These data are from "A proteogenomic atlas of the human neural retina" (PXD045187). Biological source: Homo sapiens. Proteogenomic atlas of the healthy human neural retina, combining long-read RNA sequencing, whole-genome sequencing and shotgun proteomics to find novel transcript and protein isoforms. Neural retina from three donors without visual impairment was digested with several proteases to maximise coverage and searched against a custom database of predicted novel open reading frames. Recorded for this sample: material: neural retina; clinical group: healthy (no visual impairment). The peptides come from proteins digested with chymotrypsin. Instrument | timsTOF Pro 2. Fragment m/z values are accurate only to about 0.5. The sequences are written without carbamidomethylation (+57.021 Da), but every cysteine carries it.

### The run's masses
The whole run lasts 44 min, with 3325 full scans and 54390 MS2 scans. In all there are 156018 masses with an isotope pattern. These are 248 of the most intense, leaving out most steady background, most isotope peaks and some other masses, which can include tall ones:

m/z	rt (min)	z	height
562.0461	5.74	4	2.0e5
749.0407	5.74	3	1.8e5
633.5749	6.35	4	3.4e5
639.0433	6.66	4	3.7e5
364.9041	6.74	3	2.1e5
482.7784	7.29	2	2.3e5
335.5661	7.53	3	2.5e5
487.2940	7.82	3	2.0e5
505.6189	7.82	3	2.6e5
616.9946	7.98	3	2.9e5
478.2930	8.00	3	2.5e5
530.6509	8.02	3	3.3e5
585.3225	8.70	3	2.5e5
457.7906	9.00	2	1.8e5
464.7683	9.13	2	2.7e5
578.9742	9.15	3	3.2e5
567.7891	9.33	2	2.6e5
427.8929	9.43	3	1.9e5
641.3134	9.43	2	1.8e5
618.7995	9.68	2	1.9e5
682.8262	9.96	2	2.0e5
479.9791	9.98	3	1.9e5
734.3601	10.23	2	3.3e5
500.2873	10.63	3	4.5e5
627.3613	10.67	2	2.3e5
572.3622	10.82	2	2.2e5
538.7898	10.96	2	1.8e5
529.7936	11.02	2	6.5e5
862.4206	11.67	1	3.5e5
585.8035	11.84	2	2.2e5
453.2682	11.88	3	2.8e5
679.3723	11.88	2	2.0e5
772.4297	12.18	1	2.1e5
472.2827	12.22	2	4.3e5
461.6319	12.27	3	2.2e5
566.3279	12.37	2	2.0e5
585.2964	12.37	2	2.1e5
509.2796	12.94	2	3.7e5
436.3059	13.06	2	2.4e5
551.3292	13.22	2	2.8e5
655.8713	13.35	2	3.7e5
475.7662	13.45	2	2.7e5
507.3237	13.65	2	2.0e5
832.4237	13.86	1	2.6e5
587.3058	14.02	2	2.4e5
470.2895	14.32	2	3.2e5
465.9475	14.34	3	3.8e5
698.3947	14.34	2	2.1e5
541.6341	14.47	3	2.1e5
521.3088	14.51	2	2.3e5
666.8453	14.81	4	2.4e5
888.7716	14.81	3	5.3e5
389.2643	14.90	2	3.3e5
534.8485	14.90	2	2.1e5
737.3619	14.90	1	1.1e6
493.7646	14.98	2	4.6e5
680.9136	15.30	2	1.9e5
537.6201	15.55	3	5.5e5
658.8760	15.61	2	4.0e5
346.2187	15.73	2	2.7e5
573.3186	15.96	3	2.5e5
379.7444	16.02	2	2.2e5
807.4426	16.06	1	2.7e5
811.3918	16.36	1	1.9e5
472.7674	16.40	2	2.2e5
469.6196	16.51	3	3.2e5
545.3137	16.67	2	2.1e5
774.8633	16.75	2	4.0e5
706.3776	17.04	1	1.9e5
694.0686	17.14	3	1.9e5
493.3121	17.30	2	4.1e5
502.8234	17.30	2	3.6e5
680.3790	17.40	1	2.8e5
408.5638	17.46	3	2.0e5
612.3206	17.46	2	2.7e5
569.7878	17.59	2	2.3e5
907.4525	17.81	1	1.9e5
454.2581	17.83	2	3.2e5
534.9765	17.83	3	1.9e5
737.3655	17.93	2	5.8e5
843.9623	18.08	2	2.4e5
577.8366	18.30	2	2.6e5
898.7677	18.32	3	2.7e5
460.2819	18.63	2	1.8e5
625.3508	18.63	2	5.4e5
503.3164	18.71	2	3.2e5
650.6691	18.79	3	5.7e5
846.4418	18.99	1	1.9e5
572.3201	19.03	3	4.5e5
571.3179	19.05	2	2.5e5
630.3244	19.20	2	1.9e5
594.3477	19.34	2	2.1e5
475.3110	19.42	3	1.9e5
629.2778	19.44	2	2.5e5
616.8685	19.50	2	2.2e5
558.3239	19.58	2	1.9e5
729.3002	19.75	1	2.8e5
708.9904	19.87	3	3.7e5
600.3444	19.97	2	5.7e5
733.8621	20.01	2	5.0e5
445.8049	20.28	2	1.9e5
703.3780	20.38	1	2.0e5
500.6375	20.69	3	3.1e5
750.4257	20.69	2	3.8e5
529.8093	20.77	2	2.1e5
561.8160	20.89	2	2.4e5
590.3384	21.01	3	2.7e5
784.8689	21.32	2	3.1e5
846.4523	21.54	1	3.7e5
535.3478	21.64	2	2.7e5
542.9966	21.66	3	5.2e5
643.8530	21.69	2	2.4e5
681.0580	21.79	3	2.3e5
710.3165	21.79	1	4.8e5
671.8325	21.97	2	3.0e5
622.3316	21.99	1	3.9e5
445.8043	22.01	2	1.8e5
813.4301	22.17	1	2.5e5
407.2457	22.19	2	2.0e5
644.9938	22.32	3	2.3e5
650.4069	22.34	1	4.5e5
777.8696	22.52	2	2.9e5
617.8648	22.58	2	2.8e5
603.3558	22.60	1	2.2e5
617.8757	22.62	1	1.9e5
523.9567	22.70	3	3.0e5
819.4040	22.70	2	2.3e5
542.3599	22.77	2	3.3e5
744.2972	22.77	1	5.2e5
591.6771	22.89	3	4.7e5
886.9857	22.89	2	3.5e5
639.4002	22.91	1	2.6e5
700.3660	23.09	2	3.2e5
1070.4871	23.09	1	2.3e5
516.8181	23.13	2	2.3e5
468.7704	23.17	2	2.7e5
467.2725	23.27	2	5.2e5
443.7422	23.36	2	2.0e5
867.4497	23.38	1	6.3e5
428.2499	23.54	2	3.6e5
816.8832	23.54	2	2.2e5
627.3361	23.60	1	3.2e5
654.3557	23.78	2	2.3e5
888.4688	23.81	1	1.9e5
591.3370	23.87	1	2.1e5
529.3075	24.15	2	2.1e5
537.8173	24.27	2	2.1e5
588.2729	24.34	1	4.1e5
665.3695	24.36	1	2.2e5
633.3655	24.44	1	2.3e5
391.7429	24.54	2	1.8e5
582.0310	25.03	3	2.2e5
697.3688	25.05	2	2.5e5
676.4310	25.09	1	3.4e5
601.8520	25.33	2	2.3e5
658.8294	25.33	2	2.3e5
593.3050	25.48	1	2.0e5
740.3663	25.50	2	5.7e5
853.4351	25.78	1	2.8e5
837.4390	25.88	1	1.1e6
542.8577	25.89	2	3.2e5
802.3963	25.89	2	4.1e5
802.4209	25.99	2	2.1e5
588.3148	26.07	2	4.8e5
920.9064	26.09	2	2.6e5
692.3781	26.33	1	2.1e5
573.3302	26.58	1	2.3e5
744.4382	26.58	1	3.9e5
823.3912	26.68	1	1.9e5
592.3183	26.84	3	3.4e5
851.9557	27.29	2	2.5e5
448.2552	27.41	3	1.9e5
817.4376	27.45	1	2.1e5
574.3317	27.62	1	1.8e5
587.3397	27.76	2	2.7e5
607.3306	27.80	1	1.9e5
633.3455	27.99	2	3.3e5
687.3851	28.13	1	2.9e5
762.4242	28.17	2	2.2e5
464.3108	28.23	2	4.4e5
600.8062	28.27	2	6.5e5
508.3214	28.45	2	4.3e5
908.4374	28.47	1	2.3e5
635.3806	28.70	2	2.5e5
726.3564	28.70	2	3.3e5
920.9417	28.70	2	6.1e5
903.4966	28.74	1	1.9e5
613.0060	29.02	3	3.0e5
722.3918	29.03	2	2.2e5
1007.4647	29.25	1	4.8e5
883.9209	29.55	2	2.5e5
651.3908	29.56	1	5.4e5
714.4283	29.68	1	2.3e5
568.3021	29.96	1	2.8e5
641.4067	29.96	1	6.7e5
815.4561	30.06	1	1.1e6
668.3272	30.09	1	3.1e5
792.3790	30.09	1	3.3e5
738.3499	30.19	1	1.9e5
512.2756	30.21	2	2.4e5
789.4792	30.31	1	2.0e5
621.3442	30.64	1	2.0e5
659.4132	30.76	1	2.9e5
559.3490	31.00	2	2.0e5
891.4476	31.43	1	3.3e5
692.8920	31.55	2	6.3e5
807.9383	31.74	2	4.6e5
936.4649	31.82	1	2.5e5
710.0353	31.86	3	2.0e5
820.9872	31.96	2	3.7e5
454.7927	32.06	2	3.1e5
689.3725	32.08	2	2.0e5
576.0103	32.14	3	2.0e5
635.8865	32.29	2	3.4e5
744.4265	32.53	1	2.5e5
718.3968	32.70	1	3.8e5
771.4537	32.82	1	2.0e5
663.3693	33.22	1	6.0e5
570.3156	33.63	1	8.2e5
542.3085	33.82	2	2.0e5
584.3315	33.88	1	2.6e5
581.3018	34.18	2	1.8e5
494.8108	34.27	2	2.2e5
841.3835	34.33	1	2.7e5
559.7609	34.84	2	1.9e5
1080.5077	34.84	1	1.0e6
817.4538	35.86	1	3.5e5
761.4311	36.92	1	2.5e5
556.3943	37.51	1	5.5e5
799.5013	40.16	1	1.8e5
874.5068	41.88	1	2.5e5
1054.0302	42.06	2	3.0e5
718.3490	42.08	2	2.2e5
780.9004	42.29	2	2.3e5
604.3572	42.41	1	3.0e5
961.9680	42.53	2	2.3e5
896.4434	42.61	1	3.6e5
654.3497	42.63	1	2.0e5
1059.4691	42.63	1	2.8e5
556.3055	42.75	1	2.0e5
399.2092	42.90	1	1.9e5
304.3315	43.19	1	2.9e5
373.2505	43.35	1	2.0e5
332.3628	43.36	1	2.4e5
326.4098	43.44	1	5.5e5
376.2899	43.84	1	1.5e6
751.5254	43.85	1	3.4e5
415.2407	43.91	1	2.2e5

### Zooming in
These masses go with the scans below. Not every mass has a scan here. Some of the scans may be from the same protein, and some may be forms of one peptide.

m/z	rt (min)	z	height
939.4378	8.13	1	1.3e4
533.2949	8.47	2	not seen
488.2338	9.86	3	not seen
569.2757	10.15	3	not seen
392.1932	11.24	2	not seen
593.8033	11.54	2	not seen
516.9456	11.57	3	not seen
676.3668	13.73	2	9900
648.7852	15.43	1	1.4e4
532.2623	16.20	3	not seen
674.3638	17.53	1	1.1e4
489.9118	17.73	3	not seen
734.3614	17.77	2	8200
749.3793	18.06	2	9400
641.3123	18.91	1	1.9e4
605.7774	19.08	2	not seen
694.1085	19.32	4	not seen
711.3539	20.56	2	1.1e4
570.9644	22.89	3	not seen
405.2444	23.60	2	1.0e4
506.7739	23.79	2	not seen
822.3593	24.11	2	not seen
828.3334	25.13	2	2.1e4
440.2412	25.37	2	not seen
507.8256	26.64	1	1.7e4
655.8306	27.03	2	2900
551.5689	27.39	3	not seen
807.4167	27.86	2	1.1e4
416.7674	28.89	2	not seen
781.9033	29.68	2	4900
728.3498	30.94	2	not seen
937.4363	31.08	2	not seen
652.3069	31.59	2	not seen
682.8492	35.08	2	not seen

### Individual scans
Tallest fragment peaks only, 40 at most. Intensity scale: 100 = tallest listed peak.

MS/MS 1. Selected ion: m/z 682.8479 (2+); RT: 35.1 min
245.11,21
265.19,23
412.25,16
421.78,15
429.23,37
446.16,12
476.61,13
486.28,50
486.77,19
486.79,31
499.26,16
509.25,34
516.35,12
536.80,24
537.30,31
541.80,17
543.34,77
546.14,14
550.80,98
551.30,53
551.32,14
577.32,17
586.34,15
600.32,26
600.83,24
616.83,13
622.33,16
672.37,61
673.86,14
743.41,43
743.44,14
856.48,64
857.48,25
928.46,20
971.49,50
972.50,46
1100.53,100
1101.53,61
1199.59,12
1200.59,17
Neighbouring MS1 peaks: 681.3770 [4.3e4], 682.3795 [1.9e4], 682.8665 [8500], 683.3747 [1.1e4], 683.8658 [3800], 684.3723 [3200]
Candidate peptides:
  TAKELEALDEVF: confident, 99%
Marked peaks:
265.19 y(2)
412.25 b(4)-H2O
486.28 b(9)^2+
509.25 y(4)
543.34 b(5)
550.80 b(10)^2+
600.32 b(11)^2+
622.33 y(5)
672.37 b(6)
673.86 precursor-H2O^2+
743.41 b(7)
856.48 b(8)
857.48 b(8) isotope
971.49 b(9)
1100.53 b(10)
1101.53 b(10) isotope
1199.59 b(11)

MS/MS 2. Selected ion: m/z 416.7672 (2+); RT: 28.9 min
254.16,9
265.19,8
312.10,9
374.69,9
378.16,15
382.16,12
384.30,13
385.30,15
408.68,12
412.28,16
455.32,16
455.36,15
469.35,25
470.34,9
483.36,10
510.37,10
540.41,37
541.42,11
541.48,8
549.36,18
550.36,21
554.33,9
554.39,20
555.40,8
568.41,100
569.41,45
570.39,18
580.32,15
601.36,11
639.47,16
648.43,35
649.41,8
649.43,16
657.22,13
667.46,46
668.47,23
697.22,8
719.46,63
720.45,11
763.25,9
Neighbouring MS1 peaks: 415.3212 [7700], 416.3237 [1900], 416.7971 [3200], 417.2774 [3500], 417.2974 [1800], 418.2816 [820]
Candidate peptides:
  LAVKGVVF: confident, 99%
Marked peaks:
265.19 y(2)
412.28 b(4)
469.35 b(5)
470.34 b(5) isotope
549.36 y(5)
550.36 b(6)-H2O
568.41 b(6)
569.41 b(6) isotope
648.43 y(6)
667.46 b(7)
668.47 b(7) isotope
719.46 y(7)
720.45 y(7) isotope

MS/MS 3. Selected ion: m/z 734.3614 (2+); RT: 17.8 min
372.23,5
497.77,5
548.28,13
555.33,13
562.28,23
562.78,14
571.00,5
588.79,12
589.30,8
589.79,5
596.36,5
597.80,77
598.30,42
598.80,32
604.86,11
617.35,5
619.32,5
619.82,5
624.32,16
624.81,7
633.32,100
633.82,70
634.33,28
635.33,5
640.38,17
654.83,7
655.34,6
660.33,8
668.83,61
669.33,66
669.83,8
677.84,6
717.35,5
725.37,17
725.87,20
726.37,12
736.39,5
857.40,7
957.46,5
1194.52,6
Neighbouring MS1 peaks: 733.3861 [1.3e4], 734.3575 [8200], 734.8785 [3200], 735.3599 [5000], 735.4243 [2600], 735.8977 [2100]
Candidate peptides:
  EAHNRSLEGEAAAL: confident, 99%
Marked peaks:
497.77 b(9)^2+
562.28 b(10)^2+
597.80 b(11)^2+
633.32 b(12)^2+
660.33 y(7)
668.83 b(13)^2+
725.37 precursor-H2O^2+
1194.52 b(11)

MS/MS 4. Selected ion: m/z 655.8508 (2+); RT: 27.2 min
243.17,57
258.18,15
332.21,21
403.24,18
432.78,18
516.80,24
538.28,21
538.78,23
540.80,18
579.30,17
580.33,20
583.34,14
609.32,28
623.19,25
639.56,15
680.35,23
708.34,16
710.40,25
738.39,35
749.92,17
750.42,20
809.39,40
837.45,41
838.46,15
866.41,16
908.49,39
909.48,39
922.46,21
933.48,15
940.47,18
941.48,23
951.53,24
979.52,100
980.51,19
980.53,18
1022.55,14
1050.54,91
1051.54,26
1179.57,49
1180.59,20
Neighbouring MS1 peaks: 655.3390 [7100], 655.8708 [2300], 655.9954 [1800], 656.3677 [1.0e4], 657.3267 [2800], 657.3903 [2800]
Candidate peptides:
  GTVLTEHVAAAEL: confident, 99%
Marked peaks:
243.17 y(2)-H2O
258.18 b(3)
332.21 y(3)
403.24 y(4)
583.34 b(6)-H2O
710.40 y(7)
738.39 b(7)
837.45 b(8)
838.46 b(8) isotope
908.49 b(9)
922.46 y(9)-H2O
940.47 y(9)
951.53 a(10)
979.52 b(10)
980.51 b(10) isotope
1022.55 a(11)
1050.54 b(11)
1051.54 b(11) isotope
1179.57 b(12)
1180.59 b(12) isotope

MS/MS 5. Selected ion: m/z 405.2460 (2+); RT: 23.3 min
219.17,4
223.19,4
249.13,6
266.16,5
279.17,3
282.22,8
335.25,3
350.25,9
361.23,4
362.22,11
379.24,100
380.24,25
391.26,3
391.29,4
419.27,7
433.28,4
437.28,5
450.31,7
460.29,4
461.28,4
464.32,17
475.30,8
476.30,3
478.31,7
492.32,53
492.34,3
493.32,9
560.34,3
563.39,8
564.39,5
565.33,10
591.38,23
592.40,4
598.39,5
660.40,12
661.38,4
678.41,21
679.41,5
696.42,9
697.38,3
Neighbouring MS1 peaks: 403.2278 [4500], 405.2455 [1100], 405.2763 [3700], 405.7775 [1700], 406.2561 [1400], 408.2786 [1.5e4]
Candidate peptides:
  QHLIVSL: leaning, 65%
  IQHIVSL: doubtful, 20%
Marked peaks (top candidate):
219.17 y(2)
249.13 b(2)-NH3
266.16 b(2)
361.23 b(3)-H2O
362.22 b(3)-NH3
379.24 b(3)
380.24 b(3) isotope
464.32 a(4)
475.30 b(4)-NH3
476.30 b(4)-NH3 isotope
492.32 b(4)
563.39 a(5)
591.38 b(5)
592.40 b(5) isotope
660.40 b(6)-H2O
678.41 b(6)
679.41 b(6) isotope

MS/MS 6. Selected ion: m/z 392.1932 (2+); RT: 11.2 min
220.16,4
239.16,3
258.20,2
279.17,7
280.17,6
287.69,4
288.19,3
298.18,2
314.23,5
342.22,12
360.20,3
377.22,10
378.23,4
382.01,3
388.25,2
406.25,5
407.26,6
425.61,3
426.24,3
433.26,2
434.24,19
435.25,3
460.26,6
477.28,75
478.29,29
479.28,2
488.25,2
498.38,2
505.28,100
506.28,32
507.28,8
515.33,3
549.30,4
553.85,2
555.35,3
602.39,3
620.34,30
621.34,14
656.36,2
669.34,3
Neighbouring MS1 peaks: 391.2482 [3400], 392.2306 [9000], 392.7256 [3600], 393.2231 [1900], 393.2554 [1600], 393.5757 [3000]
Candidate peptides:
  YGRGAPY: fairly confident, 95%
Marked peaks:
279.17 y(2)
360.20 b(3)-NH3
377.22 b(3)
378.23 b(3) isotope
406.25 a(4)
407.26 y(4)
434.24 b(4)
435.25 b(4) isotope
477.28 a(5)
488.25 b(5)-NH3
505.28 b(5)
506.28 b(5) isotope
620.34 y(6)
621.34 y(6) isotope

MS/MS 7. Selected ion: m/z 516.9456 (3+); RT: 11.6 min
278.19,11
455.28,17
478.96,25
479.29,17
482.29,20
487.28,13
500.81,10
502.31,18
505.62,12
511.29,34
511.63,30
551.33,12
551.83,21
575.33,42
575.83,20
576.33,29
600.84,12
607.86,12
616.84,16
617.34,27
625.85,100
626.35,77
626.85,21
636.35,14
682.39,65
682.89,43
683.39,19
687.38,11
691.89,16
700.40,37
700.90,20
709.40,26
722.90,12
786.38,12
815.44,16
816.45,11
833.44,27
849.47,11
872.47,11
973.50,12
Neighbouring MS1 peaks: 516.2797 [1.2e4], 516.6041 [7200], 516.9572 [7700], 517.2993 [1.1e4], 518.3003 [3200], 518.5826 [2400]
Candidate peptides:
  NALTGKDSTRGVAKM: confident, 99%
Marked peaks:
278.19 y(2)
487.28 y(5)-H2O
511.29 precursor-H2O^3+
551.33 b(11)^2+
575.33 y(11)^2+
600.84 b(12)^2+
625.85 y(12)^2+
636.35 b(13)^2+
682.39 y(13)^2+
700.40 b(7) or b(14)^2+
849.47 y(8)

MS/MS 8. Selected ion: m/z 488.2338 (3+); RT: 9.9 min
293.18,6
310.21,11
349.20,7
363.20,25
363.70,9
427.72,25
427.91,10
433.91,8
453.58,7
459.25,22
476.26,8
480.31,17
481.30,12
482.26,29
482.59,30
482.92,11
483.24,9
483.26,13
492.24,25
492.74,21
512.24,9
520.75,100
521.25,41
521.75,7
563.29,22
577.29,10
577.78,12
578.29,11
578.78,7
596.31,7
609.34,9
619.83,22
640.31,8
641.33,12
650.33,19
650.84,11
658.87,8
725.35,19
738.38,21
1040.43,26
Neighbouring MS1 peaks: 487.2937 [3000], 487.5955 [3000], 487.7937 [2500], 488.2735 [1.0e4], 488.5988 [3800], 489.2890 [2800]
Candidate peptides:
  SHRNTEEEGLKY: confident, 99%
Marked peaks:
293.18 y(2)-NH3
310.21 y(2)
363.20 b(6)^2+ or b(3)-H2O
427.72 b(7)^2+
459.25 y(11)^3+
480.31 y(4)
482.59 precursor-H2O^3+
492.24 b(8)^2+
520.75 b(9)^2+
577.29 b(10)^2+
578.29 b(5)-H2O
596.31 b(5)
609.34 y(5)
619.83 y(10)^2+
641.33 b(11)^2+
725.35 b(6)
738.38 y(6)
1040.43 b(9)

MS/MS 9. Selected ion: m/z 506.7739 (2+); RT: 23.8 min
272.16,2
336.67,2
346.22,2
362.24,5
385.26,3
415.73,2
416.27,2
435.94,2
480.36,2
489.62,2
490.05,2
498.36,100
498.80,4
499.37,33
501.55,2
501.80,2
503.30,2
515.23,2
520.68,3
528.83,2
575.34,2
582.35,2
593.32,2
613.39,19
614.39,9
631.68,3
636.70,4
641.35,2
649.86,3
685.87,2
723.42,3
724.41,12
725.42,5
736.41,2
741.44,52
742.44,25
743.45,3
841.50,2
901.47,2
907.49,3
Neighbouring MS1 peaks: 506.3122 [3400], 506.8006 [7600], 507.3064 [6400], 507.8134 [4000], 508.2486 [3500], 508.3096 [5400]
Candidate peptides:
  DGVQDPRIL: fairly confident, 90%
Marked peaks:
272.16 b(3)
362.24 y(6)-H2O^2+
498.36 y(4)
515.23 b(5)
613.39 y(5)
614.39 y(5) isotope
723.42 y(6)-H2O
724.41 y(6)-NH3
725.42 y(6)-NH3 isotope
741.44 y(6)
742.44 y(6) isotope

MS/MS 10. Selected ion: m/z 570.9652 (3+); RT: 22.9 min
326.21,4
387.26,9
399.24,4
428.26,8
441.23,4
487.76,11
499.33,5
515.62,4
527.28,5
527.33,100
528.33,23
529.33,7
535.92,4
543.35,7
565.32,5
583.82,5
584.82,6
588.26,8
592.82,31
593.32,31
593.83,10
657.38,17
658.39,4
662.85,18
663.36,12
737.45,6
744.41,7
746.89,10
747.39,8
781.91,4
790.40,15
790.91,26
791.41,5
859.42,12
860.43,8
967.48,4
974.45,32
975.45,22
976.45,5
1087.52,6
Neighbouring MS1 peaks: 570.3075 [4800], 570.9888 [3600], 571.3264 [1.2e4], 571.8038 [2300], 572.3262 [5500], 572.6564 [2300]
Candidate peptides:
  KMAPVPLDDSNRPASL: confident, 99%
Marked peaks:
387.26 y(4)
428.26 b(4)
487.76 y(9)^2+
499.33 a(5)
527.33 b(5)
528.33 b(5) isotope
543.35 y(5)
583.82 y(11)-H2O^2+
584.82 b(11)^2+
592.82 y(11)^2+
657.38 y(6)
658.39 y(6) isotope
662.85 b(12)^2+
737.45 b(7)
744.41 y(7)
746.89 b(14)^2+
790.40 b(15)^2+
859.42 y(8)
860.43 y(8) isotope
967.48 b(9)
974.45 y(9)
975.45 y(9) isotope
1087.52 y(10)

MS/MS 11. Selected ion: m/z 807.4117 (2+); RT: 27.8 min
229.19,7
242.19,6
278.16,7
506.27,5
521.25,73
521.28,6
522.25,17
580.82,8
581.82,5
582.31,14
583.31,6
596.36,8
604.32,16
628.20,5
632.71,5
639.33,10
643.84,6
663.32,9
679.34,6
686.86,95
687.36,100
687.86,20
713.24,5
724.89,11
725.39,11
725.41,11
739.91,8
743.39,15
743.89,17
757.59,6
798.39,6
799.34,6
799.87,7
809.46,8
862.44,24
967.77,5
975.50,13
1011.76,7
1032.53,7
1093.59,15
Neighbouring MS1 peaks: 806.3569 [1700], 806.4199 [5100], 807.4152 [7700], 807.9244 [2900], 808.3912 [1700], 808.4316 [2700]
Candidate peptides:
  GALPDQGIAKAAPEEF: confident, 99%
Marked peaks:
242.19 b(3)
278.16 y(2)-NH3
521.25 y(4)
580.82 y(11)^2+
582.31 b(6)
583.31 b(6) isotope
639.33 b(7)
663.32 y(6)
686.86 y(13)^2+
724.89 b(15)^2+
743.39 y(14)^2+
798.39 precursor-H2O^2+
862.44 y(8)
975.50 y(9)
1032.53 y(10)
1093.59 b(12)

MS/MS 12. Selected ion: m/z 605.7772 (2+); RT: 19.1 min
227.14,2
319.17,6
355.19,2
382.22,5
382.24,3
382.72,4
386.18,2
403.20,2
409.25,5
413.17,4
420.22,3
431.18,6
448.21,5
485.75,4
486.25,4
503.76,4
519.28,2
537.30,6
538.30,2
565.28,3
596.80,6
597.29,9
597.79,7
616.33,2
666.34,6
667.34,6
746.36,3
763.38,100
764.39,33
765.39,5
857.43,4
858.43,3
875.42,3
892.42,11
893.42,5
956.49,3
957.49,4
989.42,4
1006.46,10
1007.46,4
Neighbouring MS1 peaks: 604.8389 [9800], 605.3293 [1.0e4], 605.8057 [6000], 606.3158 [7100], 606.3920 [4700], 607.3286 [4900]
Candidate peptides:
  GFNEPEQSRF: confident, 99%
Marked peaks:
319.17 b(3)
382.22 y(6)^2+
409.25 y(3)
420.22 a(4)
431.18 b(4)-NH3
448.21 b(4)
503.76 y(8)^2+
519.28 y(4)-H2O
537.30 y(4)
538.30 y(4) isotope
596.80 precursor-H2O^2+
666.34 y(5)
746.36 y(6)-NH3
763.38 y(6)
764.39 y(6) isotope
875.42 y(7)-NH3
892.42 y(7)
893.42 y(7) isotope
989.42 y(8)-NH3
1006.46 y(8)
1007.46 y(8) isotope

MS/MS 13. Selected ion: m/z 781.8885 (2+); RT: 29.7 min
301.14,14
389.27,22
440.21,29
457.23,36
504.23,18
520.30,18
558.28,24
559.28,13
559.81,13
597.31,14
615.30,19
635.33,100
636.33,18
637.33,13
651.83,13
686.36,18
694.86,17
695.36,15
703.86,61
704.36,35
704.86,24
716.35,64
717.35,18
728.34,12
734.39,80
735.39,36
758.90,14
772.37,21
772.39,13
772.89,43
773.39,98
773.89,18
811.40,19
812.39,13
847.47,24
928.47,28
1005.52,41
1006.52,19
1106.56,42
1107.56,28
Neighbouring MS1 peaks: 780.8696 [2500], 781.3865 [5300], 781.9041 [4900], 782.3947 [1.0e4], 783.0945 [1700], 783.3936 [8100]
Candidate peptides:
  GVNGETGTLVDMKEL: confident, 99%
Marked peaks:
389.27 y(3)
440.21 b(5)-NH3
457.23 b(5)
520.30 y(4)
558.28 b(6)
597.31 b(7)-H2O
615.30 b(7)
635.33 y(5)
636.33 y(5) isotope
651.83 b(13)^2+
703.86 y(13)^2+
716.35 b(8)
734.39 y(6)
735.39 y(6) isotope
772.89 precursor-H2O^2+
811.40 b(9)-H2O
847.47 y(7)
928.47 b(10)
1005.52 y(9)
1006.52 y(9) isotope
1106.56 y(10)
1107.56 y(10) isotope

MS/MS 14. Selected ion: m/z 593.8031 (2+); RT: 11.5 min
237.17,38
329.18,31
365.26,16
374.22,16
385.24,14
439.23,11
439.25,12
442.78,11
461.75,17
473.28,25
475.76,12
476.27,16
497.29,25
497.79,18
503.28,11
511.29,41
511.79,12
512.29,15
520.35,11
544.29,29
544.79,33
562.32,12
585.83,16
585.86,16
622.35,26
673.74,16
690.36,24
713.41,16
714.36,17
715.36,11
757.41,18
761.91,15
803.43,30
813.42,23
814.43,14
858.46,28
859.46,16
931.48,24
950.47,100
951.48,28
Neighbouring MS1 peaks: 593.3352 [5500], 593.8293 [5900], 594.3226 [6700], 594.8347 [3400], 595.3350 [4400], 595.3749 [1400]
Candidate peptides:
  VHHVKEQYF: confident, 99%
Marked peaks:
237.17 b(2)
329.18 y(2)
374.22 b(3)
439.25 y(3)-H2O
473.28 b(4)
475.76 y(7)^2+
511.29 b(8)^2+
544.29 y(8)^2+
713.41 b(6)-NH3
714.36 y(5)
813.42 y(6)
814.43 y(6) isotope
858.46 b(7)
859.46 b(7) isotope
950.47 y(7)
951.48 y(7) isotope

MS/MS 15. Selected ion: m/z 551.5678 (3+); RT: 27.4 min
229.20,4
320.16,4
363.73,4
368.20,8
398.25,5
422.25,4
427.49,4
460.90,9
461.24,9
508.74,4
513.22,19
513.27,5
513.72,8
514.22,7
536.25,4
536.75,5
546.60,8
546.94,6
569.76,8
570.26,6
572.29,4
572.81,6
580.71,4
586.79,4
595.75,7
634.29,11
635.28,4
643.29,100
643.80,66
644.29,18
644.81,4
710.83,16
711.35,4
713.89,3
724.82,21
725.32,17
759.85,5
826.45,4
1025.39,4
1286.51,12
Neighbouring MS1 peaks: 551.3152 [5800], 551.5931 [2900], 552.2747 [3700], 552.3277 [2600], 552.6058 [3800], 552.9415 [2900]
Candidate peptides:
  FLHDDRDDGVDYW: confident, 99%
Marked peaks:
368.20 y(2)
398.25 b(3)
513.22 b(4) or y(8)^2+
536.25 b(9)^2+
634.29 b(11)-H2O^2+
643.29 b(11)^2+
724.82 b(12)^2+
1025.39 y(8)

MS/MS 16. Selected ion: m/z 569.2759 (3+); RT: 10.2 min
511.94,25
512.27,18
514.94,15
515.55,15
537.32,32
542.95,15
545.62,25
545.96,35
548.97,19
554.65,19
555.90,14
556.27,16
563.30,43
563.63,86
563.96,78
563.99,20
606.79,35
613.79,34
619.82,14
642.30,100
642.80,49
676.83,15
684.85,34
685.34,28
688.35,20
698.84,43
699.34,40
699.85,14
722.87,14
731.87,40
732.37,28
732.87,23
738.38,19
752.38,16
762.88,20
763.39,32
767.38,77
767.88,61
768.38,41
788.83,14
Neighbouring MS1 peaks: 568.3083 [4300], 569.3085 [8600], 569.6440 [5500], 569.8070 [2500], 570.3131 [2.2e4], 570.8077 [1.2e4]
Relative to scan 8, this peptide measures about 243.13 Da heavier. The peaks in common include scan 8's y(10)^2+. Moved by the same mass, divided by the ion's charge: that scan's b(8)^2+ to 613.79 (b(11)^2+ here), b(9)^2+ to 642.30 (b(12)^2+ here), b(10)^2+ to 698.84 (b(13)^2+ here), b(11)^2+ to 762.88 (b(14)^2+ here).
Candidate peptides:
  ATASHRNTEEEGLKY: confident, 99%
Marked peaks:
563.63 precursor-H2O^3+
613.79 b(11)^2+
619.82 y(10)^2+
642.30 b(12)^2+
688.35 y(11)^2+
698.84 b(13)^2+
731.87 y(12)^2+
738.38 y(6) or b(7)
762.88 b(14)^2+
767.38 y(13)^2+

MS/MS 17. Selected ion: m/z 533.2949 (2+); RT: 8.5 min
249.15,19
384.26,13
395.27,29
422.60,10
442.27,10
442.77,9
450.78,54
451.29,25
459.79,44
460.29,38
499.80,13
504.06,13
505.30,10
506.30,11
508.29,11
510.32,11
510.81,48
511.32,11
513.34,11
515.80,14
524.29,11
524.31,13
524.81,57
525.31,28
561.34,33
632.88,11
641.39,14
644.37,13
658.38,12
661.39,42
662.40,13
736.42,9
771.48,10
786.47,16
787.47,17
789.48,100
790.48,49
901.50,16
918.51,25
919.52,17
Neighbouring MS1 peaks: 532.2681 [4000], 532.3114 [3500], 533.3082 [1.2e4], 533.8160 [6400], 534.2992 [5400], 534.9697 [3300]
Candidate peptides:
  FEKRPKNF: confident, 99%
Marked peaks:
249.15 a(2)
395.27 y(6)^2+
450.78 b(7)^2+ or y(7)-H2O^2+
459.79 y(7)^2+
505.30 y(4)
524.31 precursor-H2O^2+
561.34 b(4)
641.39 b(5)-NH3
644.37 y(5)-NH3
658.38 b(5)
661.39 y(5)
662.40 y(5) isotope
771.48 y(6)-H2O
786.47 b(6)
789.48 y(6)
790.48 y(6) isotope
901.50 y(7)-NH3
918.51 y(7)
919.52 y(7) isotope

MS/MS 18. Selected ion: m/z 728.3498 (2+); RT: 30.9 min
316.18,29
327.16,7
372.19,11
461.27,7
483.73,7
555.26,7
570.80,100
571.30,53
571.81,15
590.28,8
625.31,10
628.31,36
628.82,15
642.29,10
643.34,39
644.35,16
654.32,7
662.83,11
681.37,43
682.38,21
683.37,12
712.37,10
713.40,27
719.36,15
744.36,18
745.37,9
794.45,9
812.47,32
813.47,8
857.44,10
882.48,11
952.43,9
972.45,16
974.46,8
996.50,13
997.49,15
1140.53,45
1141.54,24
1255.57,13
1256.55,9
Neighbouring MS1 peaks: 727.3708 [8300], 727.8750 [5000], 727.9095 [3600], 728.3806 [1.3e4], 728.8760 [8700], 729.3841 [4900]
Candidate peptides:
  SLDPADLTHDTTGL: confident, 99%
Marked peaks:
316.18 b(3)
570.80 y(11)^2+
625.31 y(6)-H2O
628.31 y(12)^2+
643.34 y(6)
644.35 y(6) isotope
662.83 b(13)^2+
712.37 b(7)
719.36 precursor-H2O^2+
744.36 y(7)
745.37 y(7) isotope
857.44 y(8)
972.45 y(9)
1140.53 y(11)
1141.54 y(11) isotope
1255.57 y(12)
1256.55 y(12) isotope

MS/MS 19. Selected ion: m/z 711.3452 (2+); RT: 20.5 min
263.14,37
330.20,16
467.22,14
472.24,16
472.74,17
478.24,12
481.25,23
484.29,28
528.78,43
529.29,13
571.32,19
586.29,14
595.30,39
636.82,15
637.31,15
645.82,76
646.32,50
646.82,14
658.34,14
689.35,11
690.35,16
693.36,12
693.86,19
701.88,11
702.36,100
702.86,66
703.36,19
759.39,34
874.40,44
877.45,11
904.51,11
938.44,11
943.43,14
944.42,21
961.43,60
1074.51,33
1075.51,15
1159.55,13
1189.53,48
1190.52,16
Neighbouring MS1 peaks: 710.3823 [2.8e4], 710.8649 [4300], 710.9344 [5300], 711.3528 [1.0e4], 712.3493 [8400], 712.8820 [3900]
Candidate peptides:
  RGAGAASSTDSLDTL: confident, 99%
Marked peaks:
330.20 y(3)-H2O
467.22 b(6)-NH3
481.25 b(11)^2+
484.29 b(6)
571.32 b(7)
595.30 b(13)^2+
645.82 b(14)^2+
658.34 b(8)
702.36 precursor-H2O^2+
759.39 b(9)
874.40 b(10)
938.44 y(9)
943.43 b(11)-H2O
944.42 b(11)-NH3
961.43 b(11)
1074.51 b(12)
1075.51 b(12) isotope
1189.53 b(13)

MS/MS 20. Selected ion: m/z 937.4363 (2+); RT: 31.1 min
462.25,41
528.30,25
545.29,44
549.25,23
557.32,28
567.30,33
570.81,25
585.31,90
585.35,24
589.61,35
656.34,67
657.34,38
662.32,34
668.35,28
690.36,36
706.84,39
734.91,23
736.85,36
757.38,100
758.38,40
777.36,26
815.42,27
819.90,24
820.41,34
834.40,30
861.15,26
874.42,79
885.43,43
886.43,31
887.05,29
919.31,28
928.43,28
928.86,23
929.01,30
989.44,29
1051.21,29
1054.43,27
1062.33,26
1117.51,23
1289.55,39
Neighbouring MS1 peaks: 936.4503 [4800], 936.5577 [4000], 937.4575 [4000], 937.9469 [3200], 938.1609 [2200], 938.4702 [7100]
Candidate peptides:
  AAEDVVATGADPSDLESGGL: fairly confident, 90%
Marked peaks:
462.25 y(5)
557.32 a(6) or y(6)-H2O
567.30 b(6)-H2O
585.31 b(6)
656.34 b(7)
657.34 b(7) isotope
690.36 y(7)
757.38 b(8)
758.38 b(8) isotope
777.36 y(8)
874.42 y(9)
885.43 b(10)
886.43 b(10) isotope
928.43 precursor-H2O^2+
989.44 y(10)
1117.51 y(12)
1289.55 y(14)

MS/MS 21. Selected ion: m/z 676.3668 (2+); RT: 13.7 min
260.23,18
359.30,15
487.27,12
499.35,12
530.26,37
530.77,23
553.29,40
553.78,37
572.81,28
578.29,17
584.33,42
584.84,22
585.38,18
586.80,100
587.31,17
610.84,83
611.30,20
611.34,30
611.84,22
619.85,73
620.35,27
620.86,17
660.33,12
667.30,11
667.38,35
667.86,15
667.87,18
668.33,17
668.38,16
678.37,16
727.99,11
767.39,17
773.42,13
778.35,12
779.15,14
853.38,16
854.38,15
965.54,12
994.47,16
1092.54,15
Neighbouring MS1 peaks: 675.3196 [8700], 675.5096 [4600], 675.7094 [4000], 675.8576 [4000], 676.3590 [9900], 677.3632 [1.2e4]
Candidate peptides:
  IASDSHRPEVKL: confident, 99%
Marked peaks:
260.23 y(2)
359.30 y(3)
584.33 y(10)^2+
585.38 y(5)
610.84 b(11)^2+ or y(11)-H2O^2+
611.34 b(6)
619.85 y(11)^2+
667.38 precursor-H2O^2+
767.39 b(7)
965.54 y(8)
1092.54 b(10)

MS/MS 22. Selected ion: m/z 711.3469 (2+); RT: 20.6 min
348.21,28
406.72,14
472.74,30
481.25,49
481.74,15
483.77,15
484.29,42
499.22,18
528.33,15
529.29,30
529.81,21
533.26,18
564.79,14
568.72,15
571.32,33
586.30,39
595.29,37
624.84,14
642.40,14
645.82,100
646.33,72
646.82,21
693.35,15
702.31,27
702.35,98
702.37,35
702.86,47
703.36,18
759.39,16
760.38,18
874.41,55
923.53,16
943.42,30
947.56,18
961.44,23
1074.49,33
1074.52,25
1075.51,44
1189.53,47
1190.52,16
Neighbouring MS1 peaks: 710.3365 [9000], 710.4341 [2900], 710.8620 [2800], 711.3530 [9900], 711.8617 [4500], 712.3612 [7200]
The same precursor as scan 19 and at about the same time. The peaks in common include that scan's b(9), b(10), b(11), b(11)^2+, b(12), b(13), b(13)^2+ and b(14)^2+.
Candidate peptides:
  RGAGAASSTDSLDTL: confident, 99%
Marked peaks:
348.21 y(3)
481.25 b(11)^2+
484.29 b(6)
571.32 b(7)
595.29 b(13)^2+
645.82 b(14)^2+
702.35 precursor-H2O^2+
759.39 b(9)
874.41 b(10)
943.42 b(11)-H2O
961.44 b(11)
1074.49 b(12)
1189.53 b(13)

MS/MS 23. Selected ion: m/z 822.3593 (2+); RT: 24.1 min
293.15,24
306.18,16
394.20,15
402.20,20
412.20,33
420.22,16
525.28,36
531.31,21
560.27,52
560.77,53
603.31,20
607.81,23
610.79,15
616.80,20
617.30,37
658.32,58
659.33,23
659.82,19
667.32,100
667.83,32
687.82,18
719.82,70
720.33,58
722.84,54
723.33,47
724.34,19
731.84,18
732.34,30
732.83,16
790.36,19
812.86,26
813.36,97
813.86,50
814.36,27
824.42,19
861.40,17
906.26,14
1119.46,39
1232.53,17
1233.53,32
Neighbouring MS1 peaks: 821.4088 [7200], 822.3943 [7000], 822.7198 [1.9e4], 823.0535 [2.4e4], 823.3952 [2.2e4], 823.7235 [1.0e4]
Candidate peptides:
  TDAMRSAQEEITEY: fairly confident, 90%
Marked peaks:
293.15 y(2)-H2O
394.20 y(3)-H2O
412.20 y(3)
525.28 y(4)
560.27 b(10)^2+
616.80 b(11)^2+
667.32 b(12)^2+
731.84 b(13)^2+
813.36 precursor-H2O^2+
861.40 b(8)
1119.46 b(10)
1232.53 b(11)

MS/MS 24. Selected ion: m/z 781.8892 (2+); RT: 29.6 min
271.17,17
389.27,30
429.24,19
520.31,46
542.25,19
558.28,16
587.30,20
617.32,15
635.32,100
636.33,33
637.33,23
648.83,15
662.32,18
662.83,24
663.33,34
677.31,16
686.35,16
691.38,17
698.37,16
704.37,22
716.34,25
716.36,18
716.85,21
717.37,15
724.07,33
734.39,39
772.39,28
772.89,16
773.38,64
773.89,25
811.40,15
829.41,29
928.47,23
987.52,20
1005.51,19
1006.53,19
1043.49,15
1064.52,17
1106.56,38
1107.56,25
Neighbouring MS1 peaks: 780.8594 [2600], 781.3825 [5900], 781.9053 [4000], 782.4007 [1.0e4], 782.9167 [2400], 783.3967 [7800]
Same precursor as scan 13 and at about the same time. Shared peaks include scan 13's b(8), b(10), y(3), y(4), y(5), y(6), y(9) and y(10).
Candidate peptides:
  GVNGETGTLVDMKEL: confident, 99%
Marked peaks:
271.17 b(3)
389.27 y(3)
429.24 a(5)
520.31 y(4)
558.28 b(6)
587.30 a(7)
617.32 y(5)-H2O
635.32 y(5)
636.33 y(5) isotope
698.37 b(8)-H2O
716.34 b(8)
734.39 y(6)
773.38 precursor-H2O^2+
811.40 b(9)-H2O
829.41 b(9)
928.47 b(10)
987.52 y(9)-H2O
1005.51 y(9)
1043.49 b(11)
1106.56 y(10)
1107.56 y(10) isotope

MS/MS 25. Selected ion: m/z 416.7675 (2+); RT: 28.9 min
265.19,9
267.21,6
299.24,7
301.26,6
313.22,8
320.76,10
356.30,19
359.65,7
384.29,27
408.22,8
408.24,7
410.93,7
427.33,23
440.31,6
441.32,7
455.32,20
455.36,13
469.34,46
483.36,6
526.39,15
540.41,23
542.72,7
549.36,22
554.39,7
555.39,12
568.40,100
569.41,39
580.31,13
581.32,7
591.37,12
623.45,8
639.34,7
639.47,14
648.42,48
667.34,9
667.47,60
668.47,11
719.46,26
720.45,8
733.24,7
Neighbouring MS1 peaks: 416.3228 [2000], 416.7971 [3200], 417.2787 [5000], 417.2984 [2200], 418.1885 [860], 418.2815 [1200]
Same precursor as scan 2 and at about the same time. The peaks in common include that scan's b(5), b(6), b(7), y(2), y(5), y(6) and y(7).
Candidate peptides:
  LAVKGVVF: confident, 99%
Marked peaks:
265.19 y(2)
384.29 a(4)
441.32 a(5)
469.34 b(5)
540.41 a(6)
549.36 y(5)
568.40 b(6)
569.41 b(6) isotope
639.47 a(7)
648.42 y(6)
667.47 b(7)
668.47 b(7) isotope
719.46 y(7)
720.45 y(7) isotope

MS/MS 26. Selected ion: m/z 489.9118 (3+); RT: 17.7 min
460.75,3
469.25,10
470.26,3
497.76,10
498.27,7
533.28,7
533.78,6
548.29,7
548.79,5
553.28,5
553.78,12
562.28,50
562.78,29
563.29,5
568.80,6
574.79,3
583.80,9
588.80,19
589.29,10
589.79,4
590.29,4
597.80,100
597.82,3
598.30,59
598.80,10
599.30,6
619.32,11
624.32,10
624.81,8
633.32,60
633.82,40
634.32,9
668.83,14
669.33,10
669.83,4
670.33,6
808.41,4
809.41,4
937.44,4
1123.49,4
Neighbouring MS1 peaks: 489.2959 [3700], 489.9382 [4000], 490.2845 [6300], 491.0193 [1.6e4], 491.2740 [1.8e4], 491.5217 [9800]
The same neutral mass as scan 3, in a different charge state and at about the same time. Shared peaks include that scan's b(9)^2+, b(10)^2+, b(11)^2+, b(12)^2+ and b(13)^2+.
Candidate peptides:
  EAHNRSLEGEAAAL: confident, 99%
Marked peaks:
469.25 b(8)^2+
497.76 b(9)^2+
553.28 b(10)-H2O^2+
562.28 b(10)^2+
588.80 b(11)-H2O^2+
597.80 b(11)^2+
624.32 b(12)-H2O^2+
633.32 b(12)^2+
668.83 b(13)^2+
808.41 b(7)
937.44 b(8)
1123.49 b(10)

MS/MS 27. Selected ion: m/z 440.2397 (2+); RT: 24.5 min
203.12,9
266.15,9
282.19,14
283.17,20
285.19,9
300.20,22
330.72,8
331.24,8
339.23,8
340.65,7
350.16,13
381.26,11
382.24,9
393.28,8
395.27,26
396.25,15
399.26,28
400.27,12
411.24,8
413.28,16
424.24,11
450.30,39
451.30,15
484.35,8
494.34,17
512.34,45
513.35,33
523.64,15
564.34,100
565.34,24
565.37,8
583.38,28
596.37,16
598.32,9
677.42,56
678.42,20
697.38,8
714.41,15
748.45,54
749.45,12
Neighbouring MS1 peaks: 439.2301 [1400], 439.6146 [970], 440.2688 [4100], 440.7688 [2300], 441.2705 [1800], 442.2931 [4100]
Candidate peptides:
  MAINGKVF: confident, 99%
Marked peaks:
203.12 b(2)
339.23 y(6)^2+
393.28 y(3)
413.28 b(4)-NH3
450.30 y(4)
451.30 y(4) isotope
564.34 y(5)
565.34 y(5) isotope
598.32 b(6)-NH3
677.42 y(6)
678.42 y(6) isotope
697.38 b(7)-NH3
714.41 b(7)
748.45 y(7)
749.45 y(7) isotope

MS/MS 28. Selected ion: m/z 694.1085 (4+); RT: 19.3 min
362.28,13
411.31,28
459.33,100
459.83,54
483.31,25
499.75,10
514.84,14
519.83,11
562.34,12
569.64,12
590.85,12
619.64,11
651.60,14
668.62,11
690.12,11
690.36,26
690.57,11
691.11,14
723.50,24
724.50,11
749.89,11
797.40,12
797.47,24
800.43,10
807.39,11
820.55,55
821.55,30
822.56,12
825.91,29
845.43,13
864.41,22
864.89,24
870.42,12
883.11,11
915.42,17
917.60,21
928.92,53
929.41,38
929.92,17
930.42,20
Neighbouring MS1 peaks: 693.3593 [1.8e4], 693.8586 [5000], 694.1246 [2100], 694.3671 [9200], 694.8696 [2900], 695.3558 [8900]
Candidate peptides:
  KIVRGDQPAASGDSDDDEPPPLPRLK: fairly confident, 90%
Marked peaks:
362.28 y(6)^2+
459.33 y(8)^2+
483.31 b(9)^2+
562.34 b(11)^2+
590.85 b(12)^2+
723.50 y(6)
724.50 y(6) isotope
797.40 b(7) or y(14)^2+
820.55 y(7)
821.55 y(7) isotope
825.91 y(15)^2+
864.41 b(17)^2+
917.60 y(8)
928.92 b(18)^2+

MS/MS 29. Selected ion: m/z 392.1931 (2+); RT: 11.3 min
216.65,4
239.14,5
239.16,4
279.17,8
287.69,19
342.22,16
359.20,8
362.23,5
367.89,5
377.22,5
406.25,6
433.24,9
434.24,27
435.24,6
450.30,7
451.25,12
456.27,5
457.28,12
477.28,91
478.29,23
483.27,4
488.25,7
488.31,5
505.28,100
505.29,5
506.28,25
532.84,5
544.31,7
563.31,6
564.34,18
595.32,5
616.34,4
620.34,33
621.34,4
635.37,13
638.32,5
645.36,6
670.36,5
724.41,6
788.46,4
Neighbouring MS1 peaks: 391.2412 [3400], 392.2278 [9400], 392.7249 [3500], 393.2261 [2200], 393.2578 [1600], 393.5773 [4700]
Same precursor as scan 6 and at about the same time. Shared peaks include that scan's b(3), b(4), b(5), y(2) and y(6).
Candidate peptides:
  YGRGAPY: confident, 99%
Marked peaks:
279.17 y(2)
359.20 b(3)-H2O
377.22 b(3)
406.25 a(4)
434.24 b(4)
435.24 b(4) isotope
477.28 a(5)
488.25 b(5)-NH3
505.28 b(5)
563.31 y(5)
620.34 y(6)
621.34 y(6) isotope

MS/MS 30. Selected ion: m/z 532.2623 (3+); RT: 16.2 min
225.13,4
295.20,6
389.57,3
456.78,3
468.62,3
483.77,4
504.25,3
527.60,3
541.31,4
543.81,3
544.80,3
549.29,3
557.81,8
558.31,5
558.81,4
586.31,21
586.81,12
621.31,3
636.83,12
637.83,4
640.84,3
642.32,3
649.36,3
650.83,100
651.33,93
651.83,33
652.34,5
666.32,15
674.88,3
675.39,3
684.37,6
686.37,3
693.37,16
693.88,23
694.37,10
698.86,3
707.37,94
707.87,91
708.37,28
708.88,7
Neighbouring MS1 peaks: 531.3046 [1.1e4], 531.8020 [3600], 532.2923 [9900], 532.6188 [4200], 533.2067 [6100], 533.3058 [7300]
Candidate peptides:
  RQQQAGRSAMGELY: fairly confident, 90%
Marked peaks:
295.20 y(2)
456.78 b(8)^2+
541.31 b(4)
557.81 b(10)^2+
586.31 b(11)^2+
650.83 b(12)^2+
707.37 b(13)^2+

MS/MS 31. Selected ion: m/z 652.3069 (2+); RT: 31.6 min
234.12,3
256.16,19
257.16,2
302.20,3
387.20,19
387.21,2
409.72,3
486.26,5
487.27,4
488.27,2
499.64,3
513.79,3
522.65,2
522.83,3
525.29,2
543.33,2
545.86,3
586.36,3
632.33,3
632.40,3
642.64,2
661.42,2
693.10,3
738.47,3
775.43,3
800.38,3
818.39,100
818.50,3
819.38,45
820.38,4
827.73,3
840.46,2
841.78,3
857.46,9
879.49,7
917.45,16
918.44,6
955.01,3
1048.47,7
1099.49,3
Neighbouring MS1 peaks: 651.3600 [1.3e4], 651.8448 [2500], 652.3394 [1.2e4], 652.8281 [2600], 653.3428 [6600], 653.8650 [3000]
Candidate peptides:
  (ac)-AAAMVPGRSESW: fairly confident, 90%
Marked peaks:
256.16 b(3)
387.20 b(4)
409.72 y(7)^2+
486.26 b(5)
800.38 y(7)-H2O
818.39 y(7)
917.45 y(8)
918.44 y(8) isotope
1048.47 y(9)
1099.49 b(11)

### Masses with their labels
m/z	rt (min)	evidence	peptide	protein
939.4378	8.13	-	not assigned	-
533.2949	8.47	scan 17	FEKRPKNF	RPL7A
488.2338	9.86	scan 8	SHRNTEEEGLKY	BCLAF1
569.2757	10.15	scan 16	ATASHRNTEEEGLKY	BCLAF1
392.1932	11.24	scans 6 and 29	YGRGAPY	NENF
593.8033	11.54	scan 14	VHHVKEQYF	BCLAF1
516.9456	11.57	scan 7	NALTGKDSTRGVAKM	NENF
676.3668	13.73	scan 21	IASDSHRPEVKL	BCLAF1
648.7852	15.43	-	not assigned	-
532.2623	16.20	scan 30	RQQQAGRSAMGELY	NEFH
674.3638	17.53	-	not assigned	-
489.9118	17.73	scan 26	EAHNRSLEGEAAAL	NEFH
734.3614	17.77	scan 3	EAHNRSLEGEAAAL	NEFH
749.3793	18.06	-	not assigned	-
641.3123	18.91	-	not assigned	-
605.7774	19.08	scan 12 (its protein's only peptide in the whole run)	GFNEPEQSRF	ZNF326 (rests on one peptide)
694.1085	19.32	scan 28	KIVRGDQPAASGDSDDDEPPPLPRLK	PGRMC1
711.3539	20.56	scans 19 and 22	RGAGAASSTDSLDTL	NEFH
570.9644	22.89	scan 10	KMAPVPLDDSNRPASL	BCLAF1
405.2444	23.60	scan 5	QHLIVSL (uncertain)	-
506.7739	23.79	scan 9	DGVQDPRIL	PGRMC1
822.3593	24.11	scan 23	TDAMRSAQEEITEY	NEFH
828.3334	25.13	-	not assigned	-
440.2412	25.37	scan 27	MAINGKVF	PGRMC1
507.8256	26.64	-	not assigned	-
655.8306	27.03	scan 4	GTVLTEHVAAAEL	DNPH1
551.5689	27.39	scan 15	FLHDDRDDGVDYW	BCLAF1
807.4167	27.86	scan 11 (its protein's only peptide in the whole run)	GALPDQGIAKAAPEEF	IGBP1 (rests on one peptide)
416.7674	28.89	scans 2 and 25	LAVKGVVF	NENF
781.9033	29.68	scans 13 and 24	GVNGETGTLVDMKEL	CCT3
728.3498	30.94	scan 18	SLDPADLTHDTTGL	NENF
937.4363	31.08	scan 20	AAEDVVATGADPSDLESGGL	PGRMC1
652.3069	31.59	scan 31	(ac)-AAAMVPGRSESW	DNPH1
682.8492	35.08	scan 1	TAKELEALDEVF	NENF

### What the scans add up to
- Scans 1, 2, 6, 7, 18, 25 and 29: 5 peptides of Neudesin (NENF, Q9UMX5). These scans cover residues 66-73 and 82-129 of its 172 residues.
- Scans 3, 19, 22, 23, 26 and 30: 4 peptides of Neurofilament heavy polypeptide (NEFH, P12036). These scans cover residues 66-80, 119-146 and 308-321 of its 1020 residues.
- Scans 4 and 31: 2 peptides of 5-hydroxymethyl-dUMP N-hydrolase (DNPH1, O43598). These scans cover residues 2-13 and 50-62 of its 174 residues.
- Scans 8, 10, 14, 15, 16 and 21: 6 peptides of Bcl-2-associated transcription factor 1 (BCLAF1, Q9NYF8). These scans cover residues 424-438, 538-565, 613-621 and 847-859 of its 920 residues.
- Scans 9, 20, 27 and 28: 4 peptides of Membrane-associated progesterone receptor component 1 (PGRMC1, O00264). These scans cover residues 2-21, 44-69 and 82-98 of its 195 residues.